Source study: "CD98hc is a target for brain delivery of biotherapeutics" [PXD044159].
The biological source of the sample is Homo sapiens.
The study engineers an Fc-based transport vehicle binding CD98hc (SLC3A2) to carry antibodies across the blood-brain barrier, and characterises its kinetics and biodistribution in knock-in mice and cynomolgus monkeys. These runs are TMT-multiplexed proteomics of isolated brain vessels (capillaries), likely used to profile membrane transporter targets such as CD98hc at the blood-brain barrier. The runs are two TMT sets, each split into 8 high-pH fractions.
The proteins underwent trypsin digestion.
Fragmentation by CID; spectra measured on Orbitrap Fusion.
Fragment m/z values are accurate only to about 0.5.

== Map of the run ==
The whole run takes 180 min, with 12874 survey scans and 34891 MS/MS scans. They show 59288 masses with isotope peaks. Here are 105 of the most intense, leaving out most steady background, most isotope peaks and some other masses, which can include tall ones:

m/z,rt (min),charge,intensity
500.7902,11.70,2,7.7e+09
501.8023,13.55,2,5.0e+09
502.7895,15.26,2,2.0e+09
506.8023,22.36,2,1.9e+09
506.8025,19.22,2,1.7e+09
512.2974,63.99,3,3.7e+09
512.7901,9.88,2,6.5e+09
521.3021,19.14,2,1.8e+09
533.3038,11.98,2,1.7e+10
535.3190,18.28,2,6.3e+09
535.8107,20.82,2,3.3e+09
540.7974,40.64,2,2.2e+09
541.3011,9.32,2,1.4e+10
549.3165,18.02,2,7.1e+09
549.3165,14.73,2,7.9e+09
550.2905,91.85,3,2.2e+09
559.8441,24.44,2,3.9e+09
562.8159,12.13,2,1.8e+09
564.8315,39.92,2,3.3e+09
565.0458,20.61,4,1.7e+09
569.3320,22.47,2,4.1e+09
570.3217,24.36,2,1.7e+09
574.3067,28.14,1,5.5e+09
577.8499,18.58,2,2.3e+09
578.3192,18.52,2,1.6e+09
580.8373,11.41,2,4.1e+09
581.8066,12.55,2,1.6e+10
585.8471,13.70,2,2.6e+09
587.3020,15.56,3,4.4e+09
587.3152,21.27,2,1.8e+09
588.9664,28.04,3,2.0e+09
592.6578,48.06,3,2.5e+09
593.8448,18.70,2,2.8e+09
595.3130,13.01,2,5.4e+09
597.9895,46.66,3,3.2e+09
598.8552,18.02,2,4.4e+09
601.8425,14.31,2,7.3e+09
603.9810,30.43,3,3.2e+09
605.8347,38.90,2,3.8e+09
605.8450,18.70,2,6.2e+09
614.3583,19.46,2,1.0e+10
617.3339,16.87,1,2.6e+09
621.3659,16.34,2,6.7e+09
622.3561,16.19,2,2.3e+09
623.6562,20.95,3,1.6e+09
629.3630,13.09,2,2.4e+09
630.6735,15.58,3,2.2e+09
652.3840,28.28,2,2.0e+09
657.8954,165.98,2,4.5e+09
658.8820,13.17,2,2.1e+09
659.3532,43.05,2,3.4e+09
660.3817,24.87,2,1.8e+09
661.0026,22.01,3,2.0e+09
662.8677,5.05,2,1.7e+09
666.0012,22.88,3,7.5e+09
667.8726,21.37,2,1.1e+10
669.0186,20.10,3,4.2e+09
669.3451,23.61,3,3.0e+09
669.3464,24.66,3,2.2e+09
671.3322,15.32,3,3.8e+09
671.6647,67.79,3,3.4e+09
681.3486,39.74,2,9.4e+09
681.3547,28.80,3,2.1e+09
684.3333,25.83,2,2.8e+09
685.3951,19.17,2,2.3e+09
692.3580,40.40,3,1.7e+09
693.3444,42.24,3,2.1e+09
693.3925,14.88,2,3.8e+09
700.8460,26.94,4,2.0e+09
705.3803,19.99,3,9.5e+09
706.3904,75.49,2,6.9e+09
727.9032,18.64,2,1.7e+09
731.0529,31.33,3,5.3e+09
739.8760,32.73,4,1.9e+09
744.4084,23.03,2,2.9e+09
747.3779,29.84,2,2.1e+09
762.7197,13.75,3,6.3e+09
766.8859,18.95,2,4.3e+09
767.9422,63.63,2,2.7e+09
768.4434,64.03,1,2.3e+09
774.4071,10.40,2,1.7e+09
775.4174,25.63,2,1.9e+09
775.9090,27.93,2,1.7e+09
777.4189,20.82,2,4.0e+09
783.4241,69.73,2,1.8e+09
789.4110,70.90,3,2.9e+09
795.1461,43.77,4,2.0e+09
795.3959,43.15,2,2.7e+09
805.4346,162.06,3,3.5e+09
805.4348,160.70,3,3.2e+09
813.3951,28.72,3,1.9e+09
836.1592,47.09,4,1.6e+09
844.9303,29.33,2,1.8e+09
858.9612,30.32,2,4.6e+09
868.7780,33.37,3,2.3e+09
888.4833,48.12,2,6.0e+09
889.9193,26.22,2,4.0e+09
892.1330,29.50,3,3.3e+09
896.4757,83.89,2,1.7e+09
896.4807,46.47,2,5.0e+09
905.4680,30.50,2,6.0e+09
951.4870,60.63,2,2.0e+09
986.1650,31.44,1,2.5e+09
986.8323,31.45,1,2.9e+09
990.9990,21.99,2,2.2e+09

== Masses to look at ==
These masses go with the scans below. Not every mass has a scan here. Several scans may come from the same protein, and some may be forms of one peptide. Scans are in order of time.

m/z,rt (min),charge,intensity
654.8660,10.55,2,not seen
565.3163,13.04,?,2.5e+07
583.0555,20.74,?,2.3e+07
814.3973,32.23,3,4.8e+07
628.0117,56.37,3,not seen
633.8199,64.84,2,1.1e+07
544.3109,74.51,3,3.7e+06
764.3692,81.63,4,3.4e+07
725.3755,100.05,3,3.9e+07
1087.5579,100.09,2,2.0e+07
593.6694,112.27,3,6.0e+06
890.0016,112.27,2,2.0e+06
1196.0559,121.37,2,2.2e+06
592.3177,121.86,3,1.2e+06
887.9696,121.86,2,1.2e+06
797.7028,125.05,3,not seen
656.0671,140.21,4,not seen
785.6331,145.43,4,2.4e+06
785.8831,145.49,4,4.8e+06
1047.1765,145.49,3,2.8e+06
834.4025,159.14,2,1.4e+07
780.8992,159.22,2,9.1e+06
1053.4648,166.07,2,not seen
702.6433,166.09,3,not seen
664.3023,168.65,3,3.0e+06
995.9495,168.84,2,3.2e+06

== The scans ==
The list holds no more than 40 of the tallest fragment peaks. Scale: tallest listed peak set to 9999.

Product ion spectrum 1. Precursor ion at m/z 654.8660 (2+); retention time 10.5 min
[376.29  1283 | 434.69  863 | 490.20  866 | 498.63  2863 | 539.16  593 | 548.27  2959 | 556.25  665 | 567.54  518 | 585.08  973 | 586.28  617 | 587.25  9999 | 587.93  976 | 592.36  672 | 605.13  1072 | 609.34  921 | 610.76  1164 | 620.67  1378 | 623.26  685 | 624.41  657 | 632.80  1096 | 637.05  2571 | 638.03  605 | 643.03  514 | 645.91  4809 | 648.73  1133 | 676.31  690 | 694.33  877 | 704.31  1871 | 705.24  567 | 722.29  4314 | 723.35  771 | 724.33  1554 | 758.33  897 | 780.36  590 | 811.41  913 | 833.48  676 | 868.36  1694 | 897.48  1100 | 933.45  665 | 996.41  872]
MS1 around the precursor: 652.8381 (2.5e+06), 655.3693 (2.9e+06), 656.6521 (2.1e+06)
Peak annotations:
  587.25 y3
  645.91 precursor-H2O++
  722.29 b8
  548.27 y9++
  498.63 y8++
  704.31 b8-H2O
  868.36 y6
  724.33 y4
  376.29 y1
  605.13 y10++
  585.08 b7
  811.41 y5
  996.41 y8
  490.20 y2
  434.69 y6++
  723.35 b8 isotope
  933.45 b10
  539.16 y9-H2O++
Proposed sequence: VNVGAGSHPNK(+229.16) [0.99]

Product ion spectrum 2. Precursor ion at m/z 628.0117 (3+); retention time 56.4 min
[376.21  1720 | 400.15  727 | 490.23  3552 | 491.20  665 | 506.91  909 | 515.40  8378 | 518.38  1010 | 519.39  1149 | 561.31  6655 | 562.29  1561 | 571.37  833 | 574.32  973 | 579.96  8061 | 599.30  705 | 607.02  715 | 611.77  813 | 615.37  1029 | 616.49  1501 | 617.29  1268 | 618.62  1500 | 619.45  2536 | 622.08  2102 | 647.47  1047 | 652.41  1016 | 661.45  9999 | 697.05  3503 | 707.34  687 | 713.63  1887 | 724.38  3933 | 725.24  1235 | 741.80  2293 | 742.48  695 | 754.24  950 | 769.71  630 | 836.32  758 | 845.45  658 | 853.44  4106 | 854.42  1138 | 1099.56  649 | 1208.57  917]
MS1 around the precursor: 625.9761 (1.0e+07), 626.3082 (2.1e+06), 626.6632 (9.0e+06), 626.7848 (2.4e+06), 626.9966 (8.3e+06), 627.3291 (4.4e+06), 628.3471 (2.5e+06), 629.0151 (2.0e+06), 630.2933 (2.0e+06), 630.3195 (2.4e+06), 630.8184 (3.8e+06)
Peak annotations:
  661.45 b14++
  515.40 y8++
  579.96 y9++
  561.31 y3
  853.44 b9
  724.38 b8
  490.23 y2
  697.05 b15++
  741.80 y13++
  622.08 precursor-H2O+++
  713.63 y12++
  376.21 y1
  562.29 y3 isotope
  725.24 b8 isotope
  519.39 b11++
  854.42 b9 isotope
  652.41 b14-H2O++
  754.24 b16++
  1208.57 b13
  836.32 b9-NH3
  400.15 b4
  707.34 b8-NH3
  491.20 y2 isotope
  845.45 y6
Proposed sequence: VTAQGPGLEPSGNIANK(+229.16) [0.99]

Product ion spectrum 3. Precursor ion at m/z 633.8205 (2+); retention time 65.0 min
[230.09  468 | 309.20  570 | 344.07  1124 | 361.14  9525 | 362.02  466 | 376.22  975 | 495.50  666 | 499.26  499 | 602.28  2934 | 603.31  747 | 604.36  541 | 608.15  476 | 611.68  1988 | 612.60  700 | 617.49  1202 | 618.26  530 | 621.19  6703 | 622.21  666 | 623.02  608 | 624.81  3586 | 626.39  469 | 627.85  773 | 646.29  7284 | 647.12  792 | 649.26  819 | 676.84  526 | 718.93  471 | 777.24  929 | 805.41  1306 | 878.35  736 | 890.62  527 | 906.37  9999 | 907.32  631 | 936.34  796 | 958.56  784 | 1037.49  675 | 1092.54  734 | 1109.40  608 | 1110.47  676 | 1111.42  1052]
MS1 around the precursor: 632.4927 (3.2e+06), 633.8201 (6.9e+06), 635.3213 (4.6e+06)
Peak annotations:
  906.37 b6
  361.14 y2
  646.29 b4
  621.19 y4
  624.81 precursor-H2O++
  344.07 y2-NH3
  777.24 b5
  936.34 y7
  647.12 b4 isotope
  878.35 a6
  1092.54 b7
  622.21 y4 isotope
  907.32 b6 isotope
  362.02 y2 isotope
Proposed sequence: (+229.16)-TVTDMEWR [0.95]

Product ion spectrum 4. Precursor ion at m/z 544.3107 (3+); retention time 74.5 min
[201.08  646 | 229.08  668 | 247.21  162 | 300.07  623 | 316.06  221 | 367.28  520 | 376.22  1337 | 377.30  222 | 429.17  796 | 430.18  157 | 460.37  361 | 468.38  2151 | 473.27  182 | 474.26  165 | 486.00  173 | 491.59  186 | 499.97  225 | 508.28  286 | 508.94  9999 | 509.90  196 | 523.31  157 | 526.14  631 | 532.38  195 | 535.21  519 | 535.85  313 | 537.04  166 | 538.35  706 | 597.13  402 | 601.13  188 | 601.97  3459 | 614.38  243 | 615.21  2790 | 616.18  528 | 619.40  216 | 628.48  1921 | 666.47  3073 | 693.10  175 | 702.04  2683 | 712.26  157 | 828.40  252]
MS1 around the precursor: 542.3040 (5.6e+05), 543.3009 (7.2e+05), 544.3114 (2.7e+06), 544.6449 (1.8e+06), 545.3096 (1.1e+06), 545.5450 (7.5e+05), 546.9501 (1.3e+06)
Peak annotations:
  508.94 y4++
  601.97 y6++
  666.47 y7++
  615.21 b6
  702.04 y8++
  468.38 y8+++
  628.48 b9++
  376.22 y1
  429.17 b4
  229.08 b2
  201.08 a2
  526.14 b5-H2O
  300.07 b3
  616.18 b6 isotope
  367.28 y2++
  597.13 b6-H2O
  460.37 y3++
  377.30 y1 isotope
  619.40 b9-H2O++
  712.26 b7
  430.18 b4 isotope
Proposed sequence: DLAEDAPWK(+229.16)K(+229.16) [0.99]

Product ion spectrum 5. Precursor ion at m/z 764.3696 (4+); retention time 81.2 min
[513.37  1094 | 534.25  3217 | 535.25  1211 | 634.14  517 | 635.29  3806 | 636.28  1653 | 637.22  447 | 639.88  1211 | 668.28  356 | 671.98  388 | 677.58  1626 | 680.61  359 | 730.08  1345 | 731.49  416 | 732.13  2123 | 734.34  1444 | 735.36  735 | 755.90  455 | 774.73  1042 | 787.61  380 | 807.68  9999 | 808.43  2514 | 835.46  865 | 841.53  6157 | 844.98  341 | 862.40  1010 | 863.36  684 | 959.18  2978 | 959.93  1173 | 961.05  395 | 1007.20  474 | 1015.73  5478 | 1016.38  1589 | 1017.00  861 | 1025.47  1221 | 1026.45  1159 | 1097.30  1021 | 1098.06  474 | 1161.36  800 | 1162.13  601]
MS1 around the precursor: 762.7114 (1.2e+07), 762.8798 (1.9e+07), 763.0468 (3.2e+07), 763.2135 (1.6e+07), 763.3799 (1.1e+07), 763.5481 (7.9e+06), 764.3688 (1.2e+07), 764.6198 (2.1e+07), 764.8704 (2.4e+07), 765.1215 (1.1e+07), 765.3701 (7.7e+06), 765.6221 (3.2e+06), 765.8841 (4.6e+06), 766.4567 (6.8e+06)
Peak annotations:
  1015.73 b16++
  635.29 y5
  534.25 y4
  959.18 b15++
  636.28 y5 isotope
  734.34 y6
  1025.47 y8
  535.25 y4 isotope
  1097.30 b17++
  862.40 y7
  835.46 b13-H2O++
  1161.36 b18++
  735.36 y6 isotope
  863.36 y7 isotope
Proposed sequence: (+229.16)-Q(+0.98)ATAHC(+57.02)PNSYVNNNDIYQVTPVYR [0.25]; (+229.16)-QATAHC(+57.02)PN(+0.98)SYVNNNDIYQVTPVYR [0.25]; (+229.16)-QATAHC(+57.02)PNSYVN(+0.98)NNDIYQVTPVYR [0.20]; (+229.16)-QATAHC(+57.02)PNSYVNNN(+0.98)DIYQVTPVYR [0.10]

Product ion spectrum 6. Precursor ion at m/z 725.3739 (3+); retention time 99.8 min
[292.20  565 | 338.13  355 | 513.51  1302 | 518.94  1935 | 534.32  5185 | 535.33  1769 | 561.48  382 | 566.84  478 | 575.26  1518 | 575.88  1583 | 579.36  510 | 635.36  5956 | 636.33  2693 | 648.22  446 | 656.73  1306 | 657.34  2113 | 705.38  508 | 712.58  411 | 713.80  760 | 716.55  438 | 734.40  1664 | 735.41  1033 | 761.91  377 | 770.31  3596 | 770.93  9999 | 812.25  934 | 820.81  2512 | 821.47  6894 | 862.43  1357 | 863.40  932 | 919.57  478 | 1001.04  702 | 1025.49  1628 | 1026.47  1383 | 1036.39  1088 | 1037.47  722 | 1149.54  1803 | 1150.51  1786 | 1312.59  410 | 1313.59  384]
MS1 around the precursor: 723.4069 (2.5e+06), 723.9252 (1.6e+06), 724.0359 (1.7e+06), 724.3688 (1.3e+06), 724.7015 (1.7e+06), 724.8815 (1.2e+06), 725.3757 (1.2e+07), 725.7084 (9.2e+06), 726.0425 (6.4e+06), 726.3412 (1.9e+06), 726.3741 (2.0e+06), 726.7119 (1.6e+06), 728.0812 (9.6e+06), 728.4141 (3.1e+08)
Peak annotations:
  635.36 y5
  534.32 y4
  770.31 b11++
  636.33 y5 isotope
  820.81 b12++
  518.94 b7++
  1149.54 b8
  535.33 y4 isotope
  734.40 y6
  1025.49 y8
  575.26 b8++
  862.43 y7
  656.73 b9++
  513.51 y8++
  1036.39 b7
  735.41 y6 isotope
  863.40 y7 isotope
  1037.47 b7 isotope
  579.36 b3
  1312.59 b9
  1313.59 b9 isotope
  338.13 y2
Proposed sequence: (+229.16)-SYVNNNDIYQVTPVYR [0.99]

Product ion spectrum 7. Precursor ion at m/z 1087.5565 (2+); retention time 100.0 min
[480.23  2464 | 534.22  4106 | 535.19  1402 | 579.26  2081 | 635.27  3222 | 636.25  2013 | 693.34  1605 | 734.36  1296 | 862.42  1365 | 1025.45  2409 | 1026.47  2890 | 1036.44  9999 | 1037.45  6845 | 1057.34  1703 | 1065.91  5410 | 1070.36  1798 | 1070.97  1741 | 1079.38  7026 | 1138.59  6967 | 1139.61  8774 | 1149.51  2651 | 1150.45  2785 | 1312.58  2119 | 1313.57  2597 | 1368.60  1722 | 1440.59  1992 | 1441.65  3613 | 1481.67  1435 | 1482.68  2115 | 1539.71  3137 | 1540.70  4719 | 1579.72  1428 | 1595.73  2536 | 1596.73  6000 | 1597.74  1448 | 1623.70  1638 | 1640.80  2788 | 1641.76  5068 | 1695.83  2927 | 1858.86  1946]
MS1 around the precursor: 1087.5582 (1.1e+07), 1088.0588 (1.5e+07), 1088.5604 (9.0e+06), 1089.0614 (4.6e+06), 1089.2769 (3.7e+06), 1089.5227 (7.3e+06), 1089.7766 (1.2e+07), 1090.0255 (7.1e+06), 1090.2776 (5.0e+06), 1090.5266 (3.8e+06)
Same neutral mass as scan 6, at another charge and at about the same time. Shared peaks include scan 6's b7, b8, b9, y4, y5, y6, y7 and y8.
Peak annotations:
  1036.44 b7
  1079.38 precursor-NH3++
  1138.59 y9
  1037.45 b7 isotope
  534.22 y4
  635.27 y5
  1539.71 b11
  1640.80 b12
  1149.51 b8
  1595.73 y13
  480.23 b2
  1025.45 y8
  1312.58 b9
  579.26 b3
  1440.59 b10
  1623.70 b12-NH3
  693.34 b4
  1481.67 y12
  535.19 y4 isotope
  862.42 y7
  734.36 y6
Proposed sequence: (+229.16)-SYVNNNDIYQVTPVYR [0.99]

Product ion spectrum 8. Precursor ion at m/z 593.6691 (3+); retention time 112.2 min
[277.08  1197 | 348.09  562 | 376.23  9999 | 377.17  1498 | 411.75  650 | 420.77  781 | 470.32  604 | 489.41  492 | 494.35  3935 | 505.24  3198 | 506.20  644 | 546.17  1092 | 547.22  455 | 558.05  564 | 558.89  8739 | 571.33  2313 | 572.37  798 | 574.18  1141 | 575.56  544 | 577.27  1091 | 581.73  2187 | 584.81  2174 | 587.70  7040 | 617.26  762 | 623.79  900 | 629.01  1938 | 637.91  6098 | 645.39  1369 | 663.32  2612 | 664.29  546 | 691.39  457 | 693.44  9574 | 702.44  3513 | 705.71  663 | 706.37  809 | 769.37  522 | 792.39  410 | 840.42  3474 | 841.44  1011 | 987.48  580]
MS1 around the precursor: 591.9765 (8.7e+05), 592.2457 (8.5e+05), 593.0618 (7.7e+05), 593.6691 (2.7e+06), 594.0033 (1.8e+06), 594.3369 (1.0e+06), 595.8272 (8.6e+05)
Peak annotations:
  376.23 y1
  693.44 b11-H2O++
  558.89 b8++
  587.70 precursor-H2O+++
  637.91 b10++
  494.35 b7++
  702.44 b11++
  840.42 b6
  505.24 y2
  663.32 y4
  571.33 b3
  629.01 b10-H2O++
  377.17 y1 isotope
  645.39 y4-H2O
  574.18 y3-H2O
  841.44 b6 isotope
  572.37 b3 isotope
  420.77 b6++
  411.75 b6-H2O++
  506.20 y2 isotope
  470.32 y6++
  987.48 b7
  664.29 y4 isotope
  769.37 b5
  792.39 y5
Proposed sequence: (+229.16)-EVLPTAFEASEK(+229.16) [0.99]

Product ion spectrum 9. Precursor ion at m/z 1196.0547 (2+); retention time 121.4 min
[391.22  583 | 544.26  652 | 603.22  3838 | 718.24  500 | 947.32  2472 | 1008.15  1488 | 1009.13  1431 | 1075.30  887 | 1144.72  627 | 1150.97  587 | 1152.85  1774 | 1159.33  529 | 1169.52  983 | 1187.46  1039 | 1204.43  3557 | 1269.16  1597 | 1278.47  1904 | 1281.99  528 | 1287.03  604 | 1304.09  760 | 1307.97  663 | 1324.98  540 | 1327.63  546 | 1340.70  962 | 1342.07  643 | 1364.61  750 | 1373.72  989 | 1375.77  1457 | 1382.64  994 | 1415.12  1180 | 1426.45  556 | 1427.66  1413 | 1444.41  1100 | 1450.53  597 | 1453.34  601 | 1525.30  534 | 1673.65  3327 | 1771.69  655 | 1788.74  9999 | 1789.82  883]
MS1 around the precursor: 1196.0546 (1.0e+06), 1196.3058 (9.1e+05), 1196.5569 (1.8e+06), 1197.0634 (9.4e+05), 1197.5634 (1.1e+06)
Peak annotations: no assignments
Proposed sequence: no peptide assigned

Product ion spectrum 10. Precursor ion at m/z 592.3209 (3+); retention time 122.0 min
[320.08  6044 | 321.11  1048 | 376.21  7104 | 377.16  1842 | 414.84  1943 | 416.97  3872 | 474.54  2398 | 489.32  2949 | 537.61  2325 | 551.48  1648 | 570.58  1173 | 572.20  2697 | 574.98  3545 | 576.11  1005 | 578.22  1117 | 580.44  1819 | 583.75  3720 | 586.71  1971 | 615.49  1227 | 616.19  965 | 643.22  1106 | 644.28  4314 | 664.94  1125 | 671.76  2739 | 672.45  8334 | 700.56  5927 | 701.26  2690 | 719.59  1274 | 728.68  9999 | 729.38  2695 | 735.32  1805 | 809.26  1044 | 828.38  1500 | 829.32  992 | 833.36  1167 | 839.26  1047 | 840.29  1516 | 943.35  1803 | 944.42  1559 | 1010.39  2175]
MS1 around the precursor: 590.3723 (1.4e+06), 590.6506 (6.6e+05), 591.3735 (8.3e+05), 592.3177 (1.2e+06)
Peak annotations:
  376.21 y1
  700.56 b10++
  644.28 b9++
  416.97 y5++
  489.32 y2
  729.38 b4
  474.54 y6++
  414.84 b5++
  377.16 y1 isotope
  580.44 y8++
  735.32 y4
  943.35 b6
  828.38 b5
  578.22 b8++
  829.32 b5 isotope
  616.19 b3
Proposed sequence: (+229.16)-EPC(+57.02)LVDPDMIK(+229.16) [0.99]

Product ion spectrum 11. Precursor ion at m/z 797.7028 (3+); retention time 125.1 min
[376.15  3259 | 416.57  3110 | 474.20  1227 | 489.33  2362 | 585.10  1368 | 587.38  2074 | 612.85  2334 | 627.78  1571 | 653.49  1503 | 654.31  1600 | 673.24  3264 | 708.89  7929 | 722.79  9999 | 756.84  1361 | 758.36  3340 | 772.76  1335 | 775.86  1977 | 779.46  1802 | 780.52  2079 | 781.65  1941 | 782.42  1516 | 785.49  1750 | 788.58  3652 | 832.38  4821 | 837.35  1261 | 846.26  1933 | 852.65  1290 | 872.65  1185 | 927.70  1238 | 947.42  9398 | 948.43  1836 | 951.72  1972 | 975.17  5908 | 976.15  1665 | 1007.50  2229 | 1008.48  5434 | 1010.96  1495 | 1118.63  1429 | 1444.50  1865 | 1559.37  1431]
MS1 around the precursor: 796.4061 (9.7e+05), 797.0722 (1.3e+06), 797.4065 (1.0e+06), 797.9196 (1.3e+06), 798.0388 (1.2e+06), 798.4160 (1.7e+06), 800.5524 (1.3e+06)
Against scan 10, this peptide measures about 616.15 Da heavier. Shared peaks include that scan's y1, y2, y5++ and y6++. Moved by the same mass, divided by the ion's charge: that scan's b5 to 1444.50 (b11 here), b5++ to 722.79 (b11++ here), b10++ to 1008.48 (b16++ here).
Peak annotations:
  722.79 b11++
  947.42 y6
  708.89 y10++
  975.17 y14++ or b7
  1008.48 b16++
  832.38 y5
  673.24 b10++
  376.15 y1
  416.57 y5++
  489.33 y2
  780.52 b12++
  951.72 b15++
  846.26 b6
  1444.50 b11
  948.43 y6 isotope
  585.10 b4-H2O
  837.35 y12++
  474.20 y6++
Proposed sequence: QWQC(+57.02)DQEPC(+57.02)LVDPDMIK(+229.16) [0.90]

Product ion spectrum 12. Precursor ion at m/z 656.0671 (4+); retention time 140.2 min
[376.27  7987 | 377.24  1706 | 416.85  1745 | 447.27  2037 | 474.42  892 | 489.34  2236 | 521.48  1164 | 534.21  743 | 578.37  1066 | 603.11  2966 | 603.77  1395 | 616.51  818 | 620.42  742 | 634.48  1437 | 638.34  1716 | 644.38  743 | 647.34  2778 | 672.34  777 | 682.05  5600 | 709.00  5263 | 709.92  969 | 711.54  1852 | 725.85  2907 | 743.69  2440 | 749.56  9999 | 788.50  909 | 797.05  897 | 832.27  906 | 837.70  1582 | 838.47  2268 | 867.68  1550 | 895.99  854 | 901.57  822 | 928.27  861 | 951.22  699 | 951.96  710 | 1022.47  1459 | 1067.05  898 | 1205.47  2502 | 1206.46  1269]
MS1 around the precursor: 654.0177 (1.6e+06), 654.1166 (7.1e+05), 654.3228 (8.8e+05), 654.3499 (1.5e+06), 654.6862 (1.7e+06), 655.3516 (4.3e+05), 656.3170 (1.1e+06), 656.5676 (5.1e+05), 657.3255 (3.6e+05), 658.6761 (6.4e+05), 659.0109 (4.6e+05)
Against scan 11, this peptide measures about 230.15 Da heavier. Shared peaks include that scan's y1, y2 and y10++. Shifted by that mass, divided by the ion's charge: scan 11's b10++ to 788.50, b15++ to 1067.05.
Peak annotations:
  376.27 y1
  709.00 y10++
  1205.47 b7
  489.34 y2
  416.85 y5++ or b4++
  377.24 y1 isotope
  837.70 b11++ or y12++
  1206.46 b7 isotope
  788.50 b10++
  832.27 b4 or y5
  1067.05 b15++
  474.42 y6++ or b5++
  672.34 b3
  644.38 a3
  620.42 y3
Proposed sequence: (+229.16)-QWQC(+57.02)DQ(+0.98)EPC(+57.02)LVDPDMIK(+229.16) [0.70]; (+229.16)-Q(+0.98)WQC(+57.02)DQEPC(+57.02)LVDPDMIK(+229.16) [0.15]; (+229.16)-QWQ(+0.98)C(+57.02)DQEPC(+57.02)LVDPDMIK(+229.16) [0.10]

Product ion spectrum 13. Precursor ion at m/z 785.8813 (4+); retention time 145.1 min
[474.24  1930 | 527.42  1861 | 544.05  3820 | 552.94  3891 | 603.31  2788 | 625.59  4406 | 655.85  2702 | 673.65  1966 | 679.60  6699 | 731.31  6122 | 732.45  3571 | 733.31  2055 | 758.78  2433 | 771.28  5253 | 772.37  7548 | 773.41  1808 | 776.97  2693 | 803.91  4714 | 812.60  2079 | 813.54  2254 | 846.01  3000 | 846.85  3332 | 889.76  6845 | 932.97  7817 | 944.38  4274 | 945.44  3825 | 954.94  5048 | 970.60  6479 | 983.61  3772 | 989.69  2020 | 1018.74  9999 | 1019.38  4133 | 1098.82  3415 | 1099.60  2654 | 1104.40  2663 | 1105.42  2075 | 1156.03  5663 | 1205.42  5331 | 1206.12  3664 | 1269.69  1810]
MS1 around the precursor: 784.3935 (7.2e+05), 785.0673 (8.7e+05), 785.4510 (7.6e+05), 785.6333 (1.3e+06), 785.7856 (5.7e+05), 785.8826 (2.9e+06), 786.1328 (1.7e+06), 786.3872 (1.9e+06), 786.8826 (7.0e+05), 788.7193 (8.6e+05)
Peak annotations:
  1018.74 b18++
  731.31 y6
  1156.03 b21++
  1205.42 b22++
  771.28 b5
  954.94 b16++
  944.38 y9
  552.94 y10++
  983.61 b17++
  732.45 y6 isotope
  1098.82 b19++
  603.31 y5
  1104.40 y10
  1105.42 y10 isotope
  474.24 y4
  1269.69 b23++
Proposed sequence: (+229.16)-LGQ(+0.98)LEGLLQAHGDEGC(+57.02)GAC(+57.02)GGVQEELGR [0.45]; (+229.16)-LGQLEGLLQ(+0.98)AHGDEGC(+57.02)GAC(+57.02)GGVQEELGR [0.25]; (+229.16)-LGQLEGLLQAHGDEGC(+57.02)GAC(+57.02)GGVQEELGR via the M+1 peak [0.05]

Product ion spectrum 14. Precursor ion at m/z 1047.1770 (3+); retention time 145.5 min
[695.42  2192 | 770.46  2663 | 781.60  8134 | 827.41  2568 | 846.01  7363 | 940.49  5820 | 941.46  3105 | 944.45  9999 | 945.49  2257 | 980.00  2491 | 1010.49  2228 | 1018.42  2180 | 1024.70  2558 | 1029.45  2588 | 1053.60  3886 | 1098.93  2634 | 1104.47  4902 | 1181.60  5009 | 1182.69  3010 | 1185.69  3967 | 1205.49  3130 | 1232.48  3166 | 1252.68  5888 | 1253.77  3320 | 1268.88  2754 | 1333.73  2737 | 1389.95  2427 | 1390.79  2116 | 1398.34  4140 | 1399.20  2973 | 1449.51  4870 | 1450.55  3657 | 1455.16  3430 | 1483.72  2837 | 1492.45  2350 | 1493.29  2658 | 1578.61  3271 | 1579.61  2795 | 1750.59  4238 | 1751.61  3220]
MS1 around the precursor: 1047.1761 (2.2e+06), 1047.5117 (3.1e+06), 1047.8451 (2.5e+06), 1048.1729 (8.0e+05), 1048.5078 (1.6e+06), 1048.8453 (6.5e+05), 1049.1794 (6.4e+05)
Peak annotations:
  944.45 y9
  781.60 b13++
  846.01 b14++
  1252.68 b10
  940.49 b7
  1181.60 b9
  1104.47 y10
  1449.51 y14
  1750.59 y17
  1398.34 b25++
  1185.69 y23++
  1053.60 b8
  1450.55 y14 isotope
  1455.16 b26++
  1253.77 b10 isotope
  1578.61 y15
  1751.61 y17 isotope
  1232.48 y12
  1205.49 b22++
  941.46 b7 isotope
  1182.69 b9 isotope
  1579.61 y15 isotope
  1268.88 b23++
  1333.73 b24++
  770.46 b5
  1098.93 b19++
  827.41 b6
  980.00 y19++
  945.49 y9 isotope
  695.42 b11++
  1018.42 b18++
Proposed sequence: (+229.16)-LGQLEGLLQAHGDEGC(+57.02)GAC(+57.02)GGVQEELGR [0.99]

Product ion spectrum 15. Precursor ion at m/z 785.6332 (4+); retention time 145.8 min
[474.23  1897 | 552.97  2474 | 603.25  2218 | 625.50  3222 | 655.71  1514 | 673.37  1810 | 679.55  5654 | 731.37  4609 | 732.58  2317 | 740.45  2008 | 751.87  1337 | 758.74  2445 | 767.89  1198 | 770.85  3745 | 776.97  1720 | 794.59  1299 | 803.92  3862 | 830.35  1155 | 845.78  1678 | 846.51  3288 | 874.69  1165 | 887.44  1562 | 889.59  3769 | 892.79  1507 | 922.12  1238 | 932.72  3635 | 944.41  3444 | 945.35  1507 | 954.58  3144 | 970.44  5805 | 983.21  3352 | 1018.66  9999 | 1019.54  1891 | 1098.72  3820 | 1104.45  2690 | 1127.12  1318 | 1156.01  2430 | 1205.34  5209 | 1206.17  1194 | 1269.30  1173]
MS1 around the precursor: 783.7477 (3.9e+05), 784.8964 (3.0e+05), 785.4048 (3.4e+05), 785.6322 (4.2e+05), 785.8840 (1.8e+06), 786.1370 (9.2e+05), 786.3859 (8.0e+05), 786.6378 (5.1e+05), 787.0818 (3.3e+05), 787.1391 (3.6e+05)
Same neutral mass as scan 14, in a different charge state and at about the same time. The peaks in common include scan 14's b14++, b18++, b19++, b22++, b23++, y9 and y10.
Peak annotations:
  1018.66 b18++
  1205.34 b22++
  731.37 y6
  1098.72 b19++
  944.41 y9
  983.21 b17++
  954.58 b16++
  1104.45 y10
  552.97 y10++
  1156.01 b21++
  603.25 y5
  474.23 y4
  845.78 b14++
  887.44 y8
  945.35 y9 isotope
  1127.12 b20++
  1269.30 b23++
  874.69 b15++
  830.35 y7
Proposed sequence: (+229.16)-LGQLEGLLQAHGDEGC(+57.02)GAC(+57.02)GGVQEELGR [0.90]

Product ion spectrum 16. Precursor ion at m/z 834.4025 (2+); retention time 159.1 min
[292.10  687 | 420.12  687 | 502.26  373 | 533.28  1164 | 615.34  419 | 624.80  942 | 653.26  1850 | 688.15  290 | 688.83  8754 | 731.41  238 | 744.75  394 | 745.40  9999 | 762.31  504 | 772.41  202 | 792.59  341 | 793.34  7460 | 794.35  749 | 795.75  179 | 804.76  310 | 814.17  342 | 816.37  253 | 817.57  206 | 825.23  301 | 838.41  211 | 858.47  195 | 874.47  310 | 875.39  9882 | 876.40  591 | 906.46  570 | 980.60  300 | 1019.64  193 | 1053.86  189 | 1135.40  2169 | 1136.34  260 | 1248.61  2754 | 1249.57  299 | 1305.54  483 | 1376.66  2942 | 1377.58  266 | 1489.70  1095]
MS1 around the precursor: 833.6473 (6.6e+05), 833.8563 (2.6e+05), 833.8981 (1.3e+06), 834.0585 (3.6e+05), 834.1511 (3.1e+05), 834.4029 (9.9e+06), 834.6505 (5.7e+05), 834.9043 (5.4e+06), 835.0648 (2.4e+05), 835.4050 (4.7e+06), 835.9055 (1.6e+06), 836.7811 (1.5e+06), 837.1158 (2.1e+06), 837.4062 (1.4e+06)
Peak annotations:
  875.39 b6
  793.34 y7
  1376.66 b11
  1248.61 b9
  1135.40 b8
  533.28 y5
  1489.70 b12
  794.35 y7 isotope
  420.12 y4
  292.10 y2
  876.40 b6 isotope
  906.46 y8
  762.31 b5
  1305.54 b10
  1249.57 b9 isotope
  1377.58 b11 isotope
  1136.34 b8 isotope
Proposed sequence: (+229.16)-ADDC(+57.02)ALPYLGAIC(+57.02) [0.99]

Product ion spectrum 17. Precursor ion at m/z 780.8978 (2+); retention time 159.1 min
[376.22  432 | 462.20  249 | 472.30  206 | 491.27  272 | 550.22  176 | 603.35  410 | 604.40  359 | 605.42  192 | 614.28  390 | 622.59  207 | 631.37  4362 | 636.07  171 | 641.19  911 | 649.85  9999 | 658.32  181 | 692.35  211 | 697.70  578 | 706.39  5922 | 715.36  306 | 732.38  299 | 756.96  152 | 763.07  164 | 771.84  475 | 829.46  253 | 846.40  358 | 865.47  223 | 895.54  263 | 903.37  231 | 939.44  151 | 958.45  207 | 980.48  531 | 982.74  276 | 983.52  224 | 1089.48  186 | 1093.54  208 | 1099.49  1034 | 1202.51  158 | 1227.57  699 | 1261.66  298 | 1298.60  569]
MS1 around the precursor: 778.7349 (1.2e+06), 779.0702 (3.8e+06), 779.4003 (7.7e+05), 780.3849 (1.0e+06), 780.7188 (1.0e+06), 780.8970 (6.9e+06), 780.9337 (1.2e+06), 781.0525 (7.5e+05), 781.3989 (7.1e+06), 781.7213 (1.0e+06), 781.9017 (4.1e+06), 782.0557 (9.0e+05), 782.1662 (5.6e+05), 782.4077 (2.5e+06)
Peak annotations:
  1099.49 b8
  641.19 y6-NH3
  1227.57 b9
  1298.60 b10
  771.84 precursor-H2O++
  603.35 b3
  846.40 b5
  715.36 y7
  732.38 b4
  462.20 y4
  903.37 b6
  958.45 y9
  472.30 b2
  1089.48 y10
  658.32 y6
Proposed sequence: (+229.16)-ELMENGPVQALM [0.99]

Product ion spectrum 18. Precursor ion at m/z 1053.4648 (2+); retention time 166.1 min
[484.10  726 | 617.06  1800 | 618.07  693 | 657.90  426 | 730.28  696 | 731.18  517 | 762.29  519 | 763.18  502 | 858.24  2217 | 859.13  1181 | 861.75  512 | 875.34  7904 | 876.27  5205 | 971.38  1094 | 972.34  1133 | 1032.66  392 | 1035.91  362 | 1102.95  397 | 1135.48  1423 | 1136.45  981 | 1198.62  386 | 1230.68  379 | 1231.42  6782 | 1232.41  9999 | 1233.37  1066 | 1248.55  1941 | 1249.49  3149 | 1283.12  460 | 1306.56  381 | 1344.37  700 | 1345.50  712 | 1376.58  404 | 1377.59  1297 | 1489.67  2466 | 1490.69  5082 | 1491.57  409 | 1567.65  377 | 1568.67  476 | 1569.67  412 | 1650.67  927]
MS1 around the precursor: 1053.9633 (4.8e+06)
Compared with scan 16, this peptide measures about 438.12 Da heavier. The peaks in common include that scan's b5, b6, b8, b9, b11 and b12. Moved by the same mass: scan 16's y2 to 730.28 (y5 here), y4 to 858.24 (y7 here), y5 to 971.38 (y8 here), y7 to 1231.42 (y10 here).
Peak annotations:
  875.34 b6
  1231.42 y10
  876.27 b6 isotope
  1489.67 b12
  858.24 y7
  1248.55 b9
  617.06 y4
  1135.48 b8
  859.13 y7 isotope
  972.34 b7
  971.38 y8
  1136.45 b8 isotope
  730.28 y5
  618.07 y4 isotope
  762.29 b5
  1376.58 b11
  1230.68 b9-H2O
Proposed sequence: (+229.16)-ADDC(+57.02)ALPYLGAIC(+57.02)YC(+57.02)D [0.90]

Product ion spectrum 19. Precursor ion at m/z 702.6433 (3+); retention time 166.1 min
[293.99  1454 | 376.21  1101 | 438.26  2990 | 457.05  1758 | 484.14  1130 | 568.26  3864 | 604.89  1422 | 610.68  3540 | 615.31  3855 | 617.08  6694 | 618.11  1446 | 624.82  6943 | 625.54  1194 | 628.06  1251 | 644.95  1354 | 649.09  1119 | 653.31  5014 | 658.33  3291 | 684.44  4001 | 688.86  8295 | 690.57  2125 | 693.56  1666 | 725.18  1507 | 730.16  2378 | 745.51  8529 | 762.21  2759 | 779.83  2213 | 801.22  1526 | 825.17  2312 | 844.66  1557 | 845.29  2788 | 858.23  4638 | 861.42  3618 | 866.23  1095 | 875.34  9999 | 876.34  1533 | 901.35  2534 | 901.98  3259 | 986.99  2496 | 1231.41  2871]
The same neutral mass as scan 18, in a different charge state and at about the same time. Shared peaks include that scan's b5, b6, y4, y5, y7 and y10.
Peak annotations:
  875.34 b6
  745.51 b12++
  688.86 b11++
  624.82 b9++
  617.08 y4
  653.31 b10++
  858.23 y7
  568.26 b8++
  438.26 b6++
  1231.41 y10
  762.21 b5
  986.99 b15++
  730.16 y5
  825.17 b13++
  457.05 y3
  876.34 b6 isotope
  801.22 y6
  293.99 y2
  618.11 y4 isotope
Proposed sequence: (+229.16)-ADDC(+57.02)ALPYLGAIC(+57.02)YC(+57.02)D [0.99]

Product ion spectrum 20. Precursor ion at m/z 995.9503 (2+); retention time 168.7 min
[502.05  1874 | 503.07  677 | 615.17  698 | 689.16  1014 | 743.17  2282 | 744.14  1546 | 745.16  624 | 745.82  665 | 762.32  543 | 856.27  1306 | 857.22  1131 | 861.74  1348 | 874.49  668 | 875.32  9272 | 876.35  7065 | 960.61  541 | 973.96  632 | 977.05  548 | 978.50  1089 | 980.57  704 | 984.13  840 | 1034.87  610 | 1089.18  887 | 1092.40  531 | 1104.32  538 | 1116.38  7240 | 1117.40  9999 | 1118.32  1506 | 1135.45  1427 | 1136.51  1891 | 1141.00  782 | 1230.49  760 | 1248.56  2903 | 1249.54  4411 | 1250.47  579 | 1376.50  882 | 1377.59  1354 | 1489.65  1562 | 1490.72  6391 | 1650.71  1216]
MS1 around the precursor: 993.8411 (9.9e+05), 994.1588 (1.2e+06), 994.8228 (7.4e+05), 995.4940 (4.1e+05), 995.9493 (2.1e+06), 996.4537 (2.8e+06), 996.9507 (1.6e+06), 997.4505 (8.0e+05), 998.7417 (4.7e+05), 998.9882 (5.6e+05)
Relative to scan 19, the neutral mass is about 115.02 Da lighter. Shared peaks include scan 19's b5 and b6. Shifted by that mass: scan 19's y4 to 502.05 (y3 here), y5 to 615.17 (y4 here), y7 to 743.17 (y6 here), y10 to 1116.38 (y9 here).
Peak annotations:
  1117.40 b8-H2O
  875.32 b6
  1116.38 y9
  1248.56 b9
  743.17 y6
  502.05 y3
  1489.65 b12
  1118.32 b8-H2O isotope
  1135.45 b8
  856.27 y7
  1376.50 b11
  1230.49 b9-H2O
  615.17 y4
  503.07 y3 isotope
  762.32 b5
Proposed sequence: (+229.16)-ADDC(+57.02)ALPYLGAIC(+57.02)YC(+57.02) [0.90]

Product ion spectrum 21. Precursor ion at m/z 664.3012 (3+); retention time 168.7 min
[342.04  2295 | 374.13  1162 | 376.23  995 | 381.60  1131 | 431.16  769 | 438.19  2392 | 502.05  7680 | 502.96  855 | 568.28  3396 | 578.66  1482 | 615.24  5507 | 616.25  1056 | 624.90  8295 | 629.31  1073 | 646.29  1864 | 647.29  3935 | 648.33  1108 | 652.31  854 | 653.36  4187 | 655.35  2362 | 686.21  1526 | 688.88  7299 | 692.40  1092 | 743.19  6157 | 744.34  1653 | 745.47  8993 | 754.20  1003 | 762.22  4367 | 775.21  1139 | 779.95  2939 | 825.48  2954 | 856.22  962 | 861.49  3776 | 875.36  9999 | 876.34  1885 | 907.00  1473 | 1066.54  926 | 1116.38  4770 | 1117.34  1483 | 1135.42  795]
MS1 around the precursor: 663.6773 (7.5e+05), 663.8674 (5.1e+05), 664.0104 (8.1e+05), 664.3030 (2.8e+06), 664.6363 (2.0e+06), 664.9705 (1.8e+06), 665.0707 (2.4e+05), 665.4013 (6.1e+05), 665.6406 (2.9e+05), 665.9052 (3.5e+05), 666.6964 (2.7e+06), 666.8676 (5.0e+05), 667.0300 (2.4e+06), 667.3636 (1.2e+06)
Same neutral mass as scan 20, at another charge and at about the same time. The peaks in common include that scan's b5, b6, b8, y3, y4, y6, y7 and y9.
Peak annotations:
  875.36 b6
  745.47 b12++
  624.90 b9++
  502.05 y3
  688.88 b11++
  743.19 y6
  615.24 y4
  1116.38 y9
  762.22 b5
  653.36 b10++
  568.28 b8++
  825.48 b13++
  438.19 b6++
  342.04 y2
  876.34 b6 isotope
  744.34 y6 isotope
  686.21 y5
  1117.34 y9 isotope
  907.00 b14++
  381.60 b5++
  616.25 y4 isotope
  856.22 y7
  502.96 y3 isotope
  1135.42 b8
Proposed sequence: (+229.16)-ADDC(+57.02)ALPYLGAIC(+57.02)YC(+57.02) [0.99]

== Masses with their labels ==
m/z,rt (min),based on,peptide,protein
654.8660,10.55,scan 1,VNVGAGSHPNK(+229.16),FLNA
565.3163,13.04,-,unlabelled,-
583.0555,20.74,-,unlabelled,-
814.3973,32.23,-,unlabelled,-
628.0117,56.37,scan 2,VTAQGPGLEPSGNIANK(+229.16),FLNA
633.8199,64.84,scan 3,(+229.16)-TVTDMEWR,EMILIN1
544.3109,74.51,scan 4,DLAEDAPWK(+229.16)K(+229.16),FLNA (or a close relative)
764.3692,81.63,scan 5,(+229.16)-Q(+0.98)ATAHC(+57.02)PNSYVNNNDIYQVTPVYR (only a guess),"TINAGL1, if the peptide is right"
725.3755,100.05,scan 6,(+229.16)-SYVNNNDIYQVTPVYR,TINAGL1
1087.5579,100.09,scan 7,(+229.16)-SYVNNNDIYQVTPVYR,TINAGL1
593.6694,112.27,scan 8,(+229.16)-EVLPTAFEASEK(+229.16),TINAGL1
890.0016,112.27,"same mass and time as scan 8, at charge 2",(+229.16)-EVLPTAFEASEK(+229.16),TINAGL1
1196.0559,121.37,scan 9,unlabelled,-
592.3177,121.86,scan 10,(+229.16)-EPC(+57.02)LVDPDMIK(+229.16),TINAGL1
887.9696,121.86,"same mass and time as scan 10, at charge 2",(+229.16)-EPC(+57.02)LVDPDMIK(+229.16),TINAGL1
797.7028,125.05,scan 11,QWQC(+57.02)DQEPC(+57.02)LVDPDMIK(+229.16),TINAGL1
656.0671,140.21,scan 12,(+229.16)-QWQC(+57.02)DQ(+0.98)EPC(+57.02)LVDPDMIK(+229.16) (site uncertain),TINAGL1
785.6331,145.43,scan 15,(+229.16)-LGQLEGLLQAHGDEGC(+57.02)GAC(+57.02)GGVQEELGR,EMILIN1
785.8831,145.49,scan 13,(+229.16)-LGQ(+0.98)LEGLLQAHGDEGC(+57.02)GAC(+57.02)GGVQEELGR (only a guess),"EMILIN1, if the peptide is right"
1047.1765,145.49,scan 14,(+229.16)-LGQLEGLLQAHGDEGC(+57.02)GAC(+57.02)GGVQEELGR,EMILIN1
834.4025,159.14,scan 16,(+229.16)-ADDC(+57.02)ALPYLGAIC(+57.02),TINAGL1
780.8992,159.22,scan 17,(+229.16)-ELMENGPVQALM,TINAGL1
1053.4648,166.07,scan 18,(+229.16)-ADDC(+57.02)ALPYLGAIC(+57.02)YC(+57.02)D,TINAGL1
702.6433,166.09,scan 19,(+229.16)-ADDC(+57.02)ALPYLGAIC(+57.02)YC(+57.02)D,TINAGL1
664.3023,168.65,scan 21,(+229.16)-ADDC(+57.02)ALPYLGAIC(+57.02)YC(+57.02),TINAGL1
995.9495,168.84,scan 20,(+229.16)-ADDC(+57.02)ALPYLGAIC(+57.02)YC(+57.02),TINAGL1

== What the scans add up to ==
- Scans 1, 2 and 4: 3 peptides of Filamin-A (FLNA, P21333). These scans cover residues 34-43, 384-400 and 761-771 of its 2647 residues. 1 of the peptides could also come from a close relative.
- Scans 3, 14 and 15: 2 peptides of EMILIN-1 (EMILIN1, Q9Y6C2). These scans cover residues 112-119 and 567-594 of its 1016 residues. Scan 13 may belong here too.
- Scans 6, 7, 8, 10, 11, 12, 16, 17, 18, 19, 20 and 21: 8 peptides of Tubulointerstitial nephritis antigen-like (TINAGL1, Q9GZM7). These scans cover residues 59-74, 132-148, 201-212, 330-345 and 356-367 of its 467 residues. Scan 5 may belong here too.